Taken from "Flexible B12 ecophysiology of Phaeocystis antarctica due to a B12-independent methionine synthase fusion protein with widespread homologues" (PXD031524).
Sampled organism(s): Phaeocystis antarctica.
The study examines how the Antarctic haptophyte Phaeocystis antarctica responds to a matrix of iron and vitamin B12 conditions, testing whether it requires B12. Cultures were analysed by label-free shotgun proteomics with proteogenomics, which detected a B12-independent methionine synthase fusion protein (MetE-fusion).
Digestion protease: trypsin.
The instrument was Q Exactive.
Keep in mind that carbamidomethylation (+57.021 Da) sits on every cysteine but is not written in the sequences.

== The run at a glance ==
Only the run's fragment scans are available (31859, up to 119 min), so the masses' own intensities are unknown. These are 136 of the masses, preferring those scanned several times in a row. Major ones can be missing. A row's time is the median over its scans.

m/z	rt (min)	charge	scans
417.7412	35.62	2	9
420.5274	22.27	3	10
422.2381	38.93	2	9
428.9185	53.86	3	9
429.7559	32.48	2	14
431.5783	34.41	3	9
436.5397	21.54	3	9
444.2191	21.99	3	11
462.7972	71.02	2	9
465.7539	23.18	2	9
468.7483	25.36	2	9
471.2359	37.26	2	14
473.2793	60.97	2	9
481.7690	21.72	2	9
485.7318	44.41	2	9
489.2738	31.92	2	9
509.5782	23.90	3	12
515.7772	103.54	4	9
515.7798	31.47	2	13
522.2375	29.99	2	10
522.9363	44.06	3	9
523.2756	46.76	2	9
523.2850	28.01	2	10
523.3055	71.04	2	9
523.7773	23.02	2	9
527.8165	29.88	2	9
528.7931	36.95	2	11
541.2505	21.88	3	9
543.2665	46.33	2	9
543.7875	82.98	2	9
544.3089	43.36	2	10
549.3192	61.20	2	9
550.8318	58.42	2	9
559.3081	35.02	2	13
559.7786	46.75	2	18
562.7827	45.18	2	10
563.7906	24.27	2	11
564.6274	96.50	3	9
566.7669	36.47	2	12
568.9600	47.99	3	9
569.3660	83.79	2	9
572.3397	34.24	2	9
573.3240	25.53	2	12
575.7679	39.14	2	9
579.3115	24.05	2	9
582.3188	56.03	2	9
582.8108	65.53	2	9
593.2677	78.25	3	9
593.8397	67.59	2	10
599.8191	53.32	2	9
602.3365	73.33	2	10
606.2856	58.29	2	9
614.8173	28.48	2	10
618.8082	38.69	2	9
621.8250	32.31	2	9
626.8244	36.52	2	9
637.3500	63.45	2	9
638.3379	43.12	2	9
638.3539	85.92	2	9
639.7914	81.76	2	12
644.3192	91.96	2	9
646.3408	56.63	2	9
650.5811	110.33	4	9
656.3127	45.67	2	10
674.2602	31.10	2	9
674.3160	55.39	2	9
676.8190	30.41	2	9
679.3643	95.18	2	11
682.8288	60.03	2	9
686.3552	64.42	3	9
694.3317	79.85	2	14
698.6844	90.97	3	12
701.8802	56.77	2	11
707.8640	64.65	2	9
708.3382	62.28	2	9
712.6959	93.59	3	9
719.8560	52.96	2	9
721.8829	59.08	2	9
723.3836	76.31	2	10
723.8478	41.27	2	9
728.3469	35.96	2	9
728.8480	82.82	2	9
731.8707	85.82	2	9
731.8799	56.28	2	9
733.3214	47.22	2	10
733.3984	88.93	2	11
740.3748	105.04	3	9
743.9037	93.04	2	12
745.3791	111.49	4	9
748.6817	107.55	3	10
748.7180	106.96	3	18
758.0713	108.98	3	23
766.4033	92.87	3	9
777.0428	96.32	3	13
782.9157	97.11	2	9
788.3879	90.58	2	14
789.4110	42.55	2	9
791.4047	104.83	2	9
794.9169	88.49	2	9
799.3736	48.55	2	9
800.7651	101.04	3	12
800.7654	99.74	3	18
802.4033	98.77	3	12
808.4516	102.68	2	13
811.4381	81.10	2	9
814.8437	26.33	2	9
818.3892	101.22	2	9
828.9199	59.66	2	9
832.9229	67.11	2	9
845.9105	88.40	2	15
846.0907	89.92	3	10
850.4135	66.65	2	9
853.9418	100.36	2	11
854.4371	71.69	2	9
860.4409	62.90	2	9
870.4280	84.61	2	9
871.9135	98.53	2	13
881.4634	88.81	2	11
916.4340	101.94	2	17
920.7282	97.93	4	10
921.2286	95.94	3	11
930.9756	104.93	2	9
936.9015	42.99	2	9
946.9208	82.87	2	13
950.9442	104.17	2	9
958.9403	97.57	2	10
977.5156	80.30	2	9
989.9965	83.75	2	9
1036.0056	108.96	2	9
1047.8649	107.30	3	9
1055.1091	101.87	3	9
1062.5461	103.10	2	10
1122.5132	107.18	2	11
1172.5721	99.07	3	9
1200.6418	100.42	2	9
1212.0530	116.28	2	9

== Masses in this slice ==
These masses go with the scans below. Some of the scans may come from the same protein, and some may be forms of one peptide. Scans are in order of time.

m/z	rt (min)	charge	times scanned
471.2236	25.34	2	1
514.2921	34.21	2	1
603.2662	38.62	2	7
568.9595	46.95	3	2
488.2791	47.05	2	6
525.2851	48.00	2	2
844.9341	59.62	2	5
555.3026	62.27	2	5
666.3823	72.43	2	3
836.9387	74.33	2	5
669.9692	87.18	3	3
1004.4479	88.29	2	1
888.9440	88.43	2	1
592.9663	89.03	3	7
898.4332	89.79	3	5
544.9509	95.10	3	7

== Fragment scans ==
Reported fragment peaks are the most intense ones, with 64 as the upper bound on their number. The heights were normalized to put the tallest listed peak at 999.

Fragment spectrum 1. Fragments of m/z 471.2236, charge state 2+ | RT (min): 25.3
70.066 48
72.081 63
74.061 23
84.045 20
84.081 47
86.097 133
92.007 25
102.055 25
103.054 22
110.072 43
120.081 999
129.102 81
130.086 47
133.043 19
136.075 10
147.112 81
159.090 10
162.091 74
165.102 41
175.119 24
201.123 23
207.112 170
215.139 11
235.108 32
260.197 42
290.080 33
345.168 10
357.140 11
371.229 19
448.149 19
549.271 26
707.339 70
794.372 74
Call: FSGTCEIK
Probability correct: 99%
Not ruled out: none
From: Glyceraldehyde-3-phosphate dehydrogenase (PANT1444_LOCUS10262, A0A7S0EMD8)
Interpreted peaks:
- immonium T, 74.061
- immonium E-H2O, 84.045
- immonium K-NH3, 84.081
- immonium L/I, 86.097
- immonium E, 102.055
- immonium F, 120.081
- y1-H2O, 129.102
- y1-NH3, 130.086
- immonium C(cam), 133.043
- y1, 147.112
- a2, 207.112
- b2, 235.108
- y2, 260.197
- internal CE, 290.080
- y6-H2O 2+, 345.168
- y3-H2O, 371.229
- internal GTCE, 448.149
- y4, 549.271
- y6, 707.339
- y7, 794.372

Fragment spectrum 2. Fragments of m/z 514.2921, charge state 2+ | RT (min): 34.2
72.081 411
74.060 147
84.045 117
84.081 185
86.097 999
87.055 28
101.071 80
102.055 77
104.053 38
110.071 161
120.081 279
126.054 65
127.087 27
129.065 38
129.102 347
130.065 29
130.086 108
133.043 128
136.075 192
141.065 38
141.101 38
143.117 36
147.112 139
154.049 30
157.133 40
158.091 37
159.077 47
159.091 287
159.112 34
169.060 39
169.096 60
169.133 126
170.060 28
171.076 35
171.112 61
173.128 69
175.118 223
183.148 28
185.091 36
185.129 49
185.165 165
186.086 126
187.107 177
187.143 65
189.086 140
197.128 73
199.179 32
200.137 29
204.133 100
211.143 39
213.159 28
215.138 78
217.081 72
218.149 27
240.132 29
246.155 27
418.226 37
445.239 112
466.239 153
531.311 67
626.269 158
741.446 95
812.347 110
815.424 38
Call: ANTPILVDGK
Probability correct: 99%
Not ruled out: none
From: Glucose-6-phosphate isomerase (PANT1444_LOCUS5471, A0A7S0ECF0)
Interpreted peaks:
- immonium V, 72.081
- immonium T, 74.060
- immonium K-NH3, 84.081
- immonium L/I, 86.097
- immonium N, 87.055
- y1-H2O, 129.102
- y1-NH3, 130.086
- y1, 147.112
- a2, 158.091
- b2-NH3, 169.060
- b2, 186.086
- y2-NH3, 187.107
- y2, 204.133
- y4, 418.226
- y5, 531.311
- y7, 741.446

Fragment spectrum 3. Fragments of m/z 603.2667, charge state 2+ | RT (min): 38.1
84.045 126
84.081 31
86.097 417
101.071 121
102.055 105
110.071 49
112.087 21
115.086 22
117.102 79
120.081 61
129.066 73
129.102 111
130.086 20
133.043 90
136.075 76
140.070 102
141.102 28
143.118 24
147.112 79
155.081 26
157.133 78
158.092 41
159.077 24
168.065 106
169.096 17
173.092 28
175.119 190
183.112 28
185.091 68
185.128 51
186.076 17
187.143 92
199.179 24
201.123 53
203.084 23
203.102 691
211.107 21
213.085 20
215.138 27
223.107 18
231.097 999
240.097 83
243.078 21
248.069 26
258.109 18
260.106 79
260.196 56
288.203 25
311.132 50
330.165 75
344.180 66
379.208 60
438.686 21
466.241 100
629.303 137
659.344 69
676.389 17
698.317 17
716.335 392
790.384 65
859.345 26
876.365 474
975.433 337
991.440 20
Call: TEVCSYSGFR
Probability correct: 99%
Not ruled out: none
From: Large ribosomal subunit protein eL24-related N-terminal domain-containing protein (PANT1444_LOCUS14943, A0A7S0EZX2)
Interpreted peaks:
- immonium E-H2O, 84.045
- immonium E, 102.055
- immonium R-NH3, 112.087
- immonium F, 120.081
- immonium C(cam), 133.043
- immonium Y, 136.075
- y1-NH3, 158.092
- y1, 175.119
- a2, 203.102
- b2-H2O, 213.085
- b2, 231.097
- internal CS, 248.069
- internal VC, 260.106
- b3, 330.165
- y3, 379.208
- y7 2+, 438.686
- y4, 466.241
- y5, 629.303
- y6-H2O, 698.317
- y6, 716.335
- y7-NH3, 859.345
- y7, 876.365
- y8, 975.433

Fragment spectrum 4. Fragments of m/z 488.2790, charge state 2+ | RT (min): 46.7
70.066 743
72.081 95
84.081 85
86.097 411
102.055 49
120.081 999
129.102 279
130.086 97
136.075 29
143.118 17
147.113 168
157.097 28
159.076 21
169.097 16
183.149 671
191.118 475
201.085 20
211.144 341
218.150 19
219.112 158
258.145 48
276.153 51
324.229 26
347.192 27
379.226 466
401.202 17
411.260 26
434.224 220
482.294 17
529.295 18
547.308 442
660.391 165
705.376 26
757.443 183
Call: FAPIISAEK
Probability correct: 99%
Not ruled out: none
From: Tubulin alpha chain (PANT1444_LOCUS2143, A0A7S0E048)
Interpreted peaks:
- immonium P, 70.066
- immonium K-NH3, 84.081
- immonium L/I, 86.097
- immonium E, 102.055
- immonium F, 120.081
- y1-H2O, 129.102
- y1-NH3, 130.086
- y1, 147.113
- internal SA, 159.076
- internal AP, 169.097
- internal PI-CO, 183.149
- a2, 191.118
- internal AE, 201.085
- internal PI, 211.144
- b2, 219.112
- y2-H2O, 258.145
- y2, 276.153
- internal PII, 324.229
- y3, 347.192
- y7 2+, 379.226
- internal ISAE, 401.202
- internal PIIS, 411.260
- y4, 434.224
- internal PIISA, 482.294
- y5-H2O, 529.295
- y5, 547.308
- y6, 660.391
- y7, 757.443

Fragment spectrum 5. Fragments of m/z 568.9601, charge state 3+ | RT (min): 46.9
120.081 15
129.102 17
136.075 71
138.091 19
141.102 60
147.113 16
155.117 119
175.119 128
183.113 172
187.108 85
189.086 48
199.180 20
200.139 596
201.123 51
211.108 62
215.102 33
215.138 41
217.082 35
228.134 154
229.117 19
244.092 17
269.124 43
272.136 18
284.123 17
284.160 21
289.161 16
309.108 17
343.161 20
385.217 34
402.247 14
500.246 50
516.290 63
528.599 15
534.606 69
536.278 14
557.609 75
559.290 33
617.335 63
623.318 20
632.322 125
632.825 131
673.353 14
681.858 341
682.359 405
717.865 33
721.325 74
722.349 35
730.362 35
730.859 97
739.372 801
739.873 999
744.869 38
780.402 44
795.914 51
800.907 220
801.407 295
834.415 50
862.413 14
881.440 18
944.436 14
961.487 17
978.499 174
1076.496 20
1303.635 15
Call: NLDVERPTYTNLNR
Probability correct: 99%
Not ruled out: none
From: Tubulin alpha chain (PANT1444_LOCUS2143, A0A7S0E048)
Interpreted peaks:
- immonium Y, 136.075
- y1, 175.119
- internal DV-CO, 187.108
- a2, 200.139
- internal LD-CO, 201.123
- b2-NH3, 211.108
- internal DV, 215.102
- b2, 228.134
- internal LD, 229.117
- y2-NH3, 272.136
- y2, 289.161
- b3, 343.161
- y3-NH3, 385.217
- y3, 402.247
- internal DVER, 500.246
- y4, 516.290
- y9-NH3 2+, 559.290
- y5, 617.335
- y10-H2O 2+, 623.318
- y10 2+, 632.322
- y10 2+ 13C, 632.825
- y11 2+, 681.858
- y11 2+ 13C, 682.359
- y12-H2O 2+, 730.362
- y12-NH3 2+, 730.859
- y12 2+, 739.372
- y12 2+ 13C, 739.873
- y6, 780.402
- y13 2+, 795.914
- y7, 881.440
- y8, 978.499
- b11, 1303.635

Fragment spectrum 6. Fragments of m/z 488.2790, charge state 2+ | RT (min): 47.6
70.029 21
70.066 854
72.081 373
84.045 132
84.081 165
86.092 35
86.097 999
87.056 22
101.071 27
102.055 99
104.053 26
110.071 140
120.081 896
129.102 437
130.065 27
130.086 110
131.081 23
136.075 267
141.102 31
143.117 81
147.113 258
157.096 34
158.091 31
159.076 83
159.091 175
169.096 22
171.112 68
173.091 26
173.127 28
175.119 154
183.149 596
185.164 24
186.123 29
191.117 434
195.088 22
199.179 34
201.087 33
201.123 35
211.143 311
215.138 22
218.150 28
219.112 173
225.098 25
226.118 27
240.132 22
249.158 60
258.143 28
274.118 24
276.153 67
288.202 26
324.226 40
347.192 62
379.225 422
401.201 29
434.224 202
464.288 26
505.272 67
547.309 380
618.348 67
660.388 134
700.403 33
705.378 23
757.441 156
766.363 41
The same precursor as scan 4. Shared peaks include that scan's y1, y2, y3, y4, y5, y6, y7 and y7 2+.
Call: FAPIISAEK
Probability correct: 99%
Not ruled out: none
From: Tubulin alpha chain (PANT1444_LOCUS2143, A0A7S0E048)
Interpreted peaks:
- immonium P, 70.066
- immonium E-H2O, 84.045
- immonium K-NH3, 84.081
- immonium L/I, 86.097
- immonium E, 102.055
- immonium F, 120.081
- y1-H2O, 129.102
- y1-NH3, 130.086
- internal SA-CO, 131.081
- internal AP-CO, 141.102
- y1, 147.113
- internal SA, 159.076
- internal AP, 169.096
- internal AE-CO, 173.091
- internal IS-CO, 173.127
- internal PI-CO, 183.149
- a2, 191.117
- internal AE, 201.087
- internal IS, 201.123
- internal PI, 211.143
- b2, 219.112
- y2-H2O, 258.143
- y2, 276.153
- internal PII, 324.226
- y3, 347.192
- y7 2+, 379.225
- internal ISAE, 401.201
- y4, 434.224
- y5, 547.309
- y6, 660.388
- b7, 700.403
- y7, 757.441

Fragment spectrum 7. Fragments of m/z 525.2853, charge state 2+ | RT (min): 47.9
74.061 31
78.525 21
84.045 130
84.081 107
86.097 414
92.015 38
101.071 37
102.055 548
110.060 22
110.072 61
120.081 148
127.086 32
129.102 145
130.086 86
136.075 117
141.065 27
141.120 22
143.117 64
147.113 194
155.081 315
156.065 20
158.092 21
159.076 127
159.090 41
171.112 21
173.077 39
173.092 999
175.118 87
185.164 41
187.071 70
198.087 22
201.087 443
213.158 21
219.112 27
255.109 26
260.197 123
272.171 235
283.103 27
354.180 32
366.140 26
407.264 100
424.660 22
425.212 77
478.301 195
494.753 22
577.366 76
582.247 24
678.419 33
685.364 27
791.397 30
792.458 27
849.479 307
Call: AEGGGTVAFLK
Probability correct: 99%
Not ruled out: none
From: ADP/ATP translocase (PANT1444_LOCUS9932, A0A7S0HHP4)
Interpreted peaks:
- immonium T, 74.061
- immonium E-H2O, 84.045
- immonium K-NH3, 84.081
- immonium L/I, 86.097
- immonium E, 102.055
- immonium F, 120.081
- y1-H2O, 129.102
- y1-NH3, 130.086
- internal GT-H2O, 141.065
- internal VA-CO, 143.117
- y1, 147.113
- internal GT, 159.076
- internal VA, 171.112
- a2, 173.092
- internal EG, 187.071
- b2, 201.087
- internal AF, 219.112
- y2, 260.197
- y3, 407.264
- y4, 478.301
- y5, 577.366
- y6, 678.419
- y8, 792.458
- y9, 849.479

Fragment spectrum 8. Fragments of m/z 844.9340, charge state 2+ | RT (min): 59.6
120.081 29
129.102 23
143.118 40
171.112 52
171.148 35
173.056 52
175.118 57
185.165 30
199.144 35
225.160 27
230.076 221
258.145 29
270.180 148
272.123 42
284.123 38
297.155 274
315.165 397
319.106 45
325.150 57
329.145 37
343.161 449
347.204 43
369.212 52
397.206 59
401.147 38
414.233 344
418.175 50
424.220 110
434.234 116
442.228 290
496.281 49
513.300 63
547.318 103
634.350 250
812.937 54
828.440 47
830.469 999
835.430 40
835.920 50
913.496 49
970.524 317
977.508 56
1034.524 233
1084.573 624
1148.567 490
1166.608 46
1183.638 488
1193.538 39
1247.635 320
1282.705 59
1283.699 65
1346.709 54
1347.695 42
Call: GDGLVVNGM(+15.99)PVSLSATR
Probability correct: 99%
Not ruled out: none
From: Glyceraldehyde-3-phosphate dehydrogenase (PANT1444_LOCUS10262, A0A7S0EMD8)
Interpreted peaks:
- internal GL-CO, 143.118
- internal GL, 171.112
- internal VV-CO, 171.148
- b2, 173.056
- y1, 175.118
- internal VV, 199.144
- b3, 230.076
- internal GLV, 270.180
- a4, 315.165
- internal NGM(+15.99), 319.106
- b4-H2O, 325.150
- b4, 343.161
- y3, 347.204
- a5, 414.233
- internal VNGM(+15.99), 418.175
- b5-H2O, 424.220
- y4, 434.234
- b5, 442.228
- y5, 547.318
- y6, 634.350
- parent-CH4SO 2+, 812.937
- y8, 830.469
- parent-H2O 2+, 835.920
- y10-CH4SO, 970.524
- y9, 977.508
- y10, 1034.524
- y11-CH4SO, 1084.573
- y11, 1148.567
- y12-CH4SO, 1183.638
- y12, 1247.635
- y13-CH4SO, 1282.705
- y13-CH4SO 13C, 1283.699
- y13, 1346.709

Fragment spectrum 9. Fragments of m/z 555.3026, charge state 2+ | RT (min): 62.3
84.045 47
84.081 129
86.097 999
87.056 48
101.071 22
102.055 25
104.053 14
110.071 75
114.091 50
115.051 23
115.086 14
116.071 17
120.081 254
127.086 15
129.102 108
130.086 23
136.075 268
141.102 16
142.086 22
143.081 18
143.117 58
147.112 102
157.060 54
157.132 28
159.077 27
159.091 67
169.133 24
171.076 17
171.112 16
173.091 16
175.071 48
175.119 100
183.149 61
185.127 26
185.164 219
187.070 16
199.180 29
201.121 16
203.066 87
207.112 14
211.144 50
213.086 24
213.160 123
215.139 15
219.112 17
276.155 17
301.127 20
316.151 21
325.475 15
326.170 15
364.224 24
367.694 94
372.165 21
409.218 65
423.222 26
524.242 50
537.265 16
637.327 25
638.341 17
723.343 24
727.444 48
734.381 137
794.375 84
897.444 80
Call: IVYPLDYAR
Probability correct: 99%
Not ruled out: none
From: ADP/ATP translocase (PANT1444_LOCUS9932, A0A7S0HHP4)
Interpreted peaks:
- immonium L/I, 86.097
- immonium Y, 136.075
- y1, 175.119
- internal PL-CO, 183.149
- a2, 185.164
- internal PL, 211.144
- b2, 213.160
- internal PLD, 326.170
- y6 2+, 367.694
- y3, 409.218
- y4, 524.242
- y5, 637.327
- y6, 734.381
- y7, 897.444

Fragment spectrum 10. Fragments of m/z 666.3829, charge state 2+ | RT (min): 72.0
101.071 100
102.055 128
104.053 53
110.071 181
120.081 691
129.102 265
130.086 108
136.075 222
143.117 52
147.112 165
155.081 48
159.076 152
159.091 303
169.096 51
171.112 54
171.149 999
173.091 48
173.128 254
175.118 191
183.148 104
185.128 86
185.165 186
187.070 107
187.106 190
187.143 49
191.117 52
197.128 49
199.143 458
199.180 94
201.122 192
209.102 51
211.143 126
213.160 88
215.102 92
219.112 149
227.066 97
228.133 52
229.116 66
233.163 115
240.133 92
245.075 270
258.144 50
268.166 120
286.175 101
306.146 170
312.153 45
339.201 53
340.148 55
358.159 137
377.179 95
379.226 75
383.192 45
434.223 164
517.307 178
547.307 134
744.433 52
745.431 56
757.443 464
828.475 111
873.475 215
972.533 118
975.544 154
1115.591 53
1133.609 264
Against scan 4, this peptide measures about 356.21 Da heavier. Shared peaks include that scan's y1, y4, y5, y7 and y7 2+.
Call: VVSAFAPIISAEK
Probability correct: 99%
Not ruled out: none
From: Tubulin alpha chain (PANT1444_LOCUS2143, A0A7S0E048)
Interpreted peaks:
- immonium E, 102.055
- immonium F, 120.081
- y1-H2O, 129.102
- y1-NH3, 130.086
- y1, 147.112
- internal SA, 159.076
- internal AP, 169.096
- a2, 171.149
- internal IS-CO, 173.128
- internal PI-CO, 183.148
- internal VS, 187.106
- internal AF-CO, 191.117
- b2, 199.143
- internal IS, 201.122
- internal PI, 211.143
- internal AF, 219.112
- y2-H2O, 258.144
- b3-H2O, 268.166
- b3, 286.175
- internal SAF, 306.146
- b4-H2O, 339.201
- internal SAFA, 377.179
- y7 2+, 379.226
- y4, 434.223
- y5, 547.307
- y7, 757.443
- y8, 828.475
- y9, 975.544
- y11, 1133.609

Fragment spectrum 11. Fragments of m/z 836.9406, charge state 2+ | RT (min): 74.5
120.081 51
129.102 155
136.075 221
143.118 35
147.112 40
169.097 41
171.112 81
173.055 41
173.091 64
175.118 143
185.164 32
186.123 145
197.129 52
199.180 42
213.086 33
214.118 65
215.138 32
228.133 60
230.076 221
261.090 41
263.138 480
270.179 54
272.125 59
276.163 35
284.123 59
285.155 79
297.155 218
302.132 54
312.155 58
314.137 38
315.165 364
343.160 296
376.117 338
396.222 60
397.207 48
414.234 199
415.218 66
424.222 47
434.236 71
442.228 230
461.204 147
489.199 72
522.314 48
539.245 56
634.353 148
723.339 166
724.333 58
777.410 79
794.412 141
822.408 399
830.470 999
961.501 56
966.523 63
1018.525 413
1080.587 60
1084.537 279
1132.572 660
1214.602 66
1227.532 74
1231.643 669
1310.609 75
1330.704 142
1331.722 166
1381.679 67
Compared with scan 8, the neutral mass is about 15.99 Da lighter. Shared peaks include that scan's b2, b3, b4, b5, y1, y4, y6 and y8. Moved by the same mass: that scan's y9 to 961.501, y10 to 1018.525, y11 to 1132.572, y12 to 1231.643, y13 to 1330.704.
Call: GDGLVVNGMPVSLSATR
Probability correct: 99%
Not ruled out: none
From: Glyceraldehyde-3-phosphate dehydrogenase (PANT1444_LOCUS10262, A0A7S0EMD8)
Interpreted peaks:
- internal GL-CO, 143.118
- internal GL, 171.112
- b2, 173.055
- internal AT, 173.091
- y1, 175.118
- internal VN-CO, 186.123
- internal PV, 197.129
- internal VN, 214.118
- b3, 230.076
- internal GLV, 270.179
- y2, 276.163
- a4, 315.165
- b4, 343.160
- a5, 414.234
- y4, 434.236
- b5, 442.228
- y6, 634.353
- y8, 830.470
- y9, 961.501
- y10, 1018.525
- y11, 1132.572
- y12, 1231.643
- y13, 1330.704

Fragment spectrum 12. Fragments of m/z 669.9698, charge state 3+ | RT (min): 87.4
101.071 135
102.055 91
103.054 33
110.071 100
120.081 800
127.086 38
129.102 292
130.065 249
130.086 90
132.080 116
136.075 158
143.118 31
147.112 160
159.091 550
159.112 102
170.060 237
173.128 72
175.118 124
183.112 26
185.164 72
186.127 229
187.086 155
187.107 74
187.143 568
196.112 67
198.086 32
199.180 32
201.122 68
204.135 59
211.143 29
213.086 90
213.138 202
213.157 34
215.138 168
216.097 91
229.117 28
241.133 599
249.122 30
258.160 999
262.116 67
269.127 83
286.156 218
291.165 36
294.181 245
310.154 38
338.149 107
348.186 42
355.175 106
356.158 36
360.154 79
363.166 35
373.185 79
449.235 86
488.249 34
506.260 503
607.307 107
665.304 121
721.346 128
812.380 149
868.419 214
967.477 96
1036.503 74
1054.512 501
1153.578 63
Call: TIGGGDDAFNTFFSETGSGK
Probability correct: 90%
Not ruled out: none
From: Tubulin alpha chain (PANT1444_LOCUS2143, A0A7S0E048)
Interpreted peaks:
- immonium E, 102.055
- immonium F, 120.081
- y1-H2O, 129.102
- y1-NH3, 130.086
- y1, 147.112
- y2-NH3, 187.107
- a2, 187.143
- y2, 204.135
- b2, 215.138
- y3, 291.165
- y4, 348.186
- internal FNT, 363.166
- y5, 449.235
- y7, 665.304
- y8, 812.380
Likely interfering peptide: WVSVFNTPDFK [z=2] - b2 286.156, y2 294.181, b3 373.185, y4 506.260, y5 607.307, y6 721.346, y7 868.419, y9 1054.512, y10 1153.578

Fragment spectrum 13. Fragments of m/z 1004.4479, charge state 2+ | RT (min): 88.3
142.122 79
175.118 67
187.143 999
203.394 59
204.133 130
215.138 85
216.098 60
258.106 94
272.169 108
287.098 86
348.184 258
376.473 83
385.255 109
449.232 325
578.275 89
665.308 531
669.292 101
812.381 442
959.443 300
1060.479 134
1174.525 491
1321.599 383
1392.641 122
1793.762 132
The same neutral mass as scan 12, in a different charge state. The peaks in common include scan 12's b2, y2, y4, y5, y7 and y8.
Call: TIGGGDDAFNTFFSETGSGK
Probability correct: 99%
Not ruled out: none
From: Tubulin alpha chain (PANT1444_LOCUS2143, A0A7S0E048)
Interpreted peaks:
- a2, 187.143
- y2, 204.133
- b2, 215.138
- internal NT, 216.098
- internal GGGD, 287.098
- y4, 348.184
- y5, 449.232
- y6, 578.275
- y7, 665.308
- y8, 812.381
- y9, 959.443
- y10, 1060.479
- y11, 1174.525
- y12, 1321.599
- y13, 1392.641
- y18, 1793.762

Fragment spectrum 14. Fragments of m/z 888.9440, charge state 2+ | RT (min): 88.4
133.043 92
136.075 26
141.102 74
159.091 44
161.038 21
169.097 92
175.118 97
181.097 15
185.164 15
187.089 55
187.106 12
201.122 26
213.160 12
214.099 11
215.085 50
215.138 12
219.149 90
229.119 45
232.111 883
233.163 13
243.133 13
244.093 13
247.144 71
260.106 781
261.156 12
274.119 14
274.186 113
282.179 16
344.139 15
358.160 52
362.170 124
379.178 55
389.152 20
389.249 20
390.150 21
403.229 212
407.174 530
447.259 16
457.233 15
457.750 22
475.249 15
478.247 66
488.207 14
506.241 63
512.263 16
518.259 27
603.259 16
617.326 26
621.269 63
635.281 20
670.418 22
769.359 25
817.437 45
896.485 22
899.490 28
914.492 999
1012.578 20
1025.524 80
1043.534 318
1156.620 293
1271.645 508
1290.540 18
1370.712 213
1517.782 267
Call: CVFVDLEPTVVDEVR
Probability correct: 99%
Not ruled out: none
From: Tubulin alpha chain (PANT1444_LOCUS2143, A0A7S0E048)
Interpreted peaks:
- a1, 133.043
- y1, 175.118
- internal TV, 201.122
- internal LE-CO, 215.138
- internal VF-CO, 219.149
- internal DL, 229.119
- a2, 232.111
- internal LE, 243.133
- internal VF, 247.144
- b2, 260.106
- y2, 274.186
- internal DLE, 358.160
- internal FVD, 362.170
- a3, 379.178
- y3, 403.229
- b3, 407.174
- y8 2+, 457.750
- a4, 478.247
- b4, 506.241
- y4, 518.259
- b5-H2O, 603.259
- y5, 617.326
- b5, 621.269
- y7, 817.437
- y8-H2O, 896.485
- y8, 914.492
- y9-H2O, 1025.524
- y9, 1043.534
- y10, 1156.620
- y11, 1271.645
- y12, 1370.712
- y13, 1517.782

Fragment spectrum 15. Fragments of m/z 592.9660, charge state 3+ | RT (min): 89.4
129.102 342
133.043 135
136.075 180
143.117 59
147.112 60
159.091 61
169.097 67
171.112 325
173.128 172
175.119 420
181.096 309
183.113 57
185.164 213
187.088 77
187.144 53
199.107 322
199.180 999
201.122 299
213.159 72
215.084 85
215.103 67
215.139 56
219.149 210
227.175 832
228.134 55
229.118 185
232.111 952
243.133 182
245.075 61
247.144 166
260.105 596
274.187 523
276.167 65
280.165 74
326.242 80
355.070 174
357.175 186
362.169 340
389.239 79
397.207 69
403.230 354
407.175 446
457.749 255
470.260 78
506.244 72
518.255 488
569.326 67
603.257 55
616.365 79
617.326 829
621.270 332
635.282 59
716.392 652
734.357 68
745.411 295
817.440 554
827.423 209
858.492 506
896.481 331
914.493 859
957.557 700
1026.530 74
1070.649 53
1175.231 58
The same neutral mass as scan 14, in a different charge state. Recurring here: that scan's y1, y2, y3, y4, y5, y7, y8 and y8 2+.
Call: CVFVDLEPTVVDEVR
Probability correct: 99%
Not ruled out: none
From: Tubulin alpha chain (PANT1444_LOCUS2143, A0A7S0E048)
Interpreted peaks:
- a1, 133.043
- internal PT-CO, 171.112
- internal TV-CO, 173.128
- y1, 175.119
- internal PT-H2O, 181.096
- internal TV-H2O, 183.113
- internal PT, 199.107
- internal TV, 201.122
- internal VD, 215.103
- internal LE-CO, 215.139
- internal VF-CO, 219.149
- internal DL, 229.118
- a2, 232.111
- internal LE, 243.133
- internal DE, 245.075
- internal VF, 247.144
- b2, 260.105
- y2, 274.187
- internal FVD, 362.169
- y3, 403.230
- b3, 407.175
- y8 2+, 457.749
- b4, 506.244
- y4, 518.255
- b5-H2O, 603.257
- y5, 617.326
- b5, 621.270
- y6, 716.392
- b6, 734.357
- y7, 817.440
- y8-H2O, 896.481
- y8, 914.493

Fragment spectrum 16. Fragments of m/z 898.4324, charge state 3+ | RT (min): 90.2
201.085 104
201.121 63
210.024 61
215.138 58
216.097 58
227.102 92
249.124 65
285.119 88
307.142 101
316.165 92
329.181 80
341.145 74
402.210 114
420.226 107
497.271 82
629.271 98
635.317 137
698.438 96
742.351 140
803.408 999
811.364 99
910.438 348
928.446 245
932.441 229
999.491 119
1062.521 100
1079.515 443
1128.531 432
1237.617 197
Call: AYHEQLSVAEITNSAFEPASQLCK
Probability correct: 90%
Not ruled out: none
From: Tubulin alpha chain (PANT1444_LOCUS2143, A0A7S0E048)
Interpreted peaks:
- internal AE, 201.085
- internal LS, 201.121
- internal IT, 215.138
- internal TN, 216.097
- internal EP, 227.102
- y2, 307.142
- internal QLS, 329.181
- y7 2+, 402.210
- y3, 420.226
- internal PASQL, 497.271
- b5, 629.271
- y5, 635.317
- b6, 742.351
- y7, 803.408
- b7-H2O, 811.364
- b8-H2O, 910.438
- b8, 928.446
- y8, 932.441
- b9, 999.491
- y9, 1079.515
- b10, 1128.531

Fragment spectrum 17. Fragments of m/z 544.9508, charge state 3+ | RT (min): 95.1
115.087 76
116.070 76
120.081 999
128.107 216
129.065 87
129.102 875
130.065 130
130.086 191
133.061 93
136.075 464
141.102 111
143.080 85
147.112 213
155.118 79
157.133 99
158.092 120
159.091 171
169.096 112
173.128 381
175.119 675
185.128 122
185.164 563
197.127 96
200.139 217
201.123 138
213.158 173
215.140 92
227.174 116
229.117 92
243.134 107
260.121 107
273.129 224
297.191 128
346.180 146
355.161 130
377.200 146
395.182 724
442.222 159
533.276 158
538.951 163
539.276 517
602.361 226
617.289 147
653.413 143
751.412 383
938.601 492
Call: not identified

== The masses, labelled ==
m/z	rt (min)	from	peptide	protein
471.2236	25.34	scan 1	FSGTCEIK	Glyceraldehyde-3-phosphate dehydrogenase (A0A7S0EMD8)
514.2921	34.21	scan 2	ANTPILVDGK	Glucose-6-phosphate isomerase (A0A7S0ECF0)
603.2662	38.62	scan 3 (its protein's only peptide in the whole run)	TEVCSYSGFR	Large ribosomal subunit protein eL24-related N-terminal domain-containing protein (A0A7S0EZX2) (rests on one peptide)
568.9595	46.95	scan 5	NLDVERPTYTNLNR	Tubulin alpha chain (A0A7S0E048)
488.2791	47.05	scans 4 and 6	FAPIISAEK	Tubulin alpha chain (A0A7S0E048)
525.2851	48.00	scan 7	AEGGGTVAFLK	ADP/ATP translocase (A0A7S0HHP4)
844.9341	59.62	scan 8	GDGLVVNGM(+15.99)PVSLSATR	Glyceraldehyde-3-phosphate dehydrogenase (A0A7S0EMD8)
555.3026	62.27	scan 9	IVYPLDYAR	ADP/ATP translocase (A0A7S0HHP4)
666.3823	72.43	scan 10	VVSAFAPIISAEK	Tubulin alpha chain (A0A7S0E048)
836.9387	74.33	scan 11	GDGLVVNGMPVSLSATR	Glyceraldehyde-3-phosphate dehydrogenase (A0A7S0EMD8)
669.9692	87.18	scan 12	TIGGGDDAFNTFFSETGSGK	Tubulin alpha chain (A0A7S0E048)
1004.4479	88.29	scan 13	TIGGGDDAFNTFFSETGSGK	Tubulin alpha chain (A0A7S0E048)
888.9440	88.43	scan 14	CVFVDLEPTVVDEVR	Tubulin alpha chain (A0A7S0E048)
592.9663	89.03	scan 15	CVFVDLEPTVVDEVR	Tubulin alpha chain (A0A7S0E048)
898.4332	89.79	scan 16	AYHEQLSVAEITNSAFEPASQLCK	Tubulin alpha chain (A0A7S0E048)
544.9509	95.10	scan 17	unknown	-

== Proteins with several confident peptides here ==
- Scans 1, 8 and 11: 2 peptides of Glyceraldehyde-3-phosphate dehydrogenase (PANT1444_LOCUS10262, A0A7S0EMD8). These scans cover residues 77-101 of its 360 residues.
- Scans 4, 5, 6, 10, 12, 13, 14, 15 and 16: 6 peptides of Tubulin alpha chain (PANT1444_LOCUS2143, A0A7S0E048). These scans cover residues 41-60, 65-79, 216-229 and 268-304 of its 340 residues.
- Scans 7 and 9: 2 peptides of ADP/ATP translocase (PANT1444_LOCUS9932, A0A7S0HHP4). These scans cover residues 48-58 and 179-187 of its 349 residues.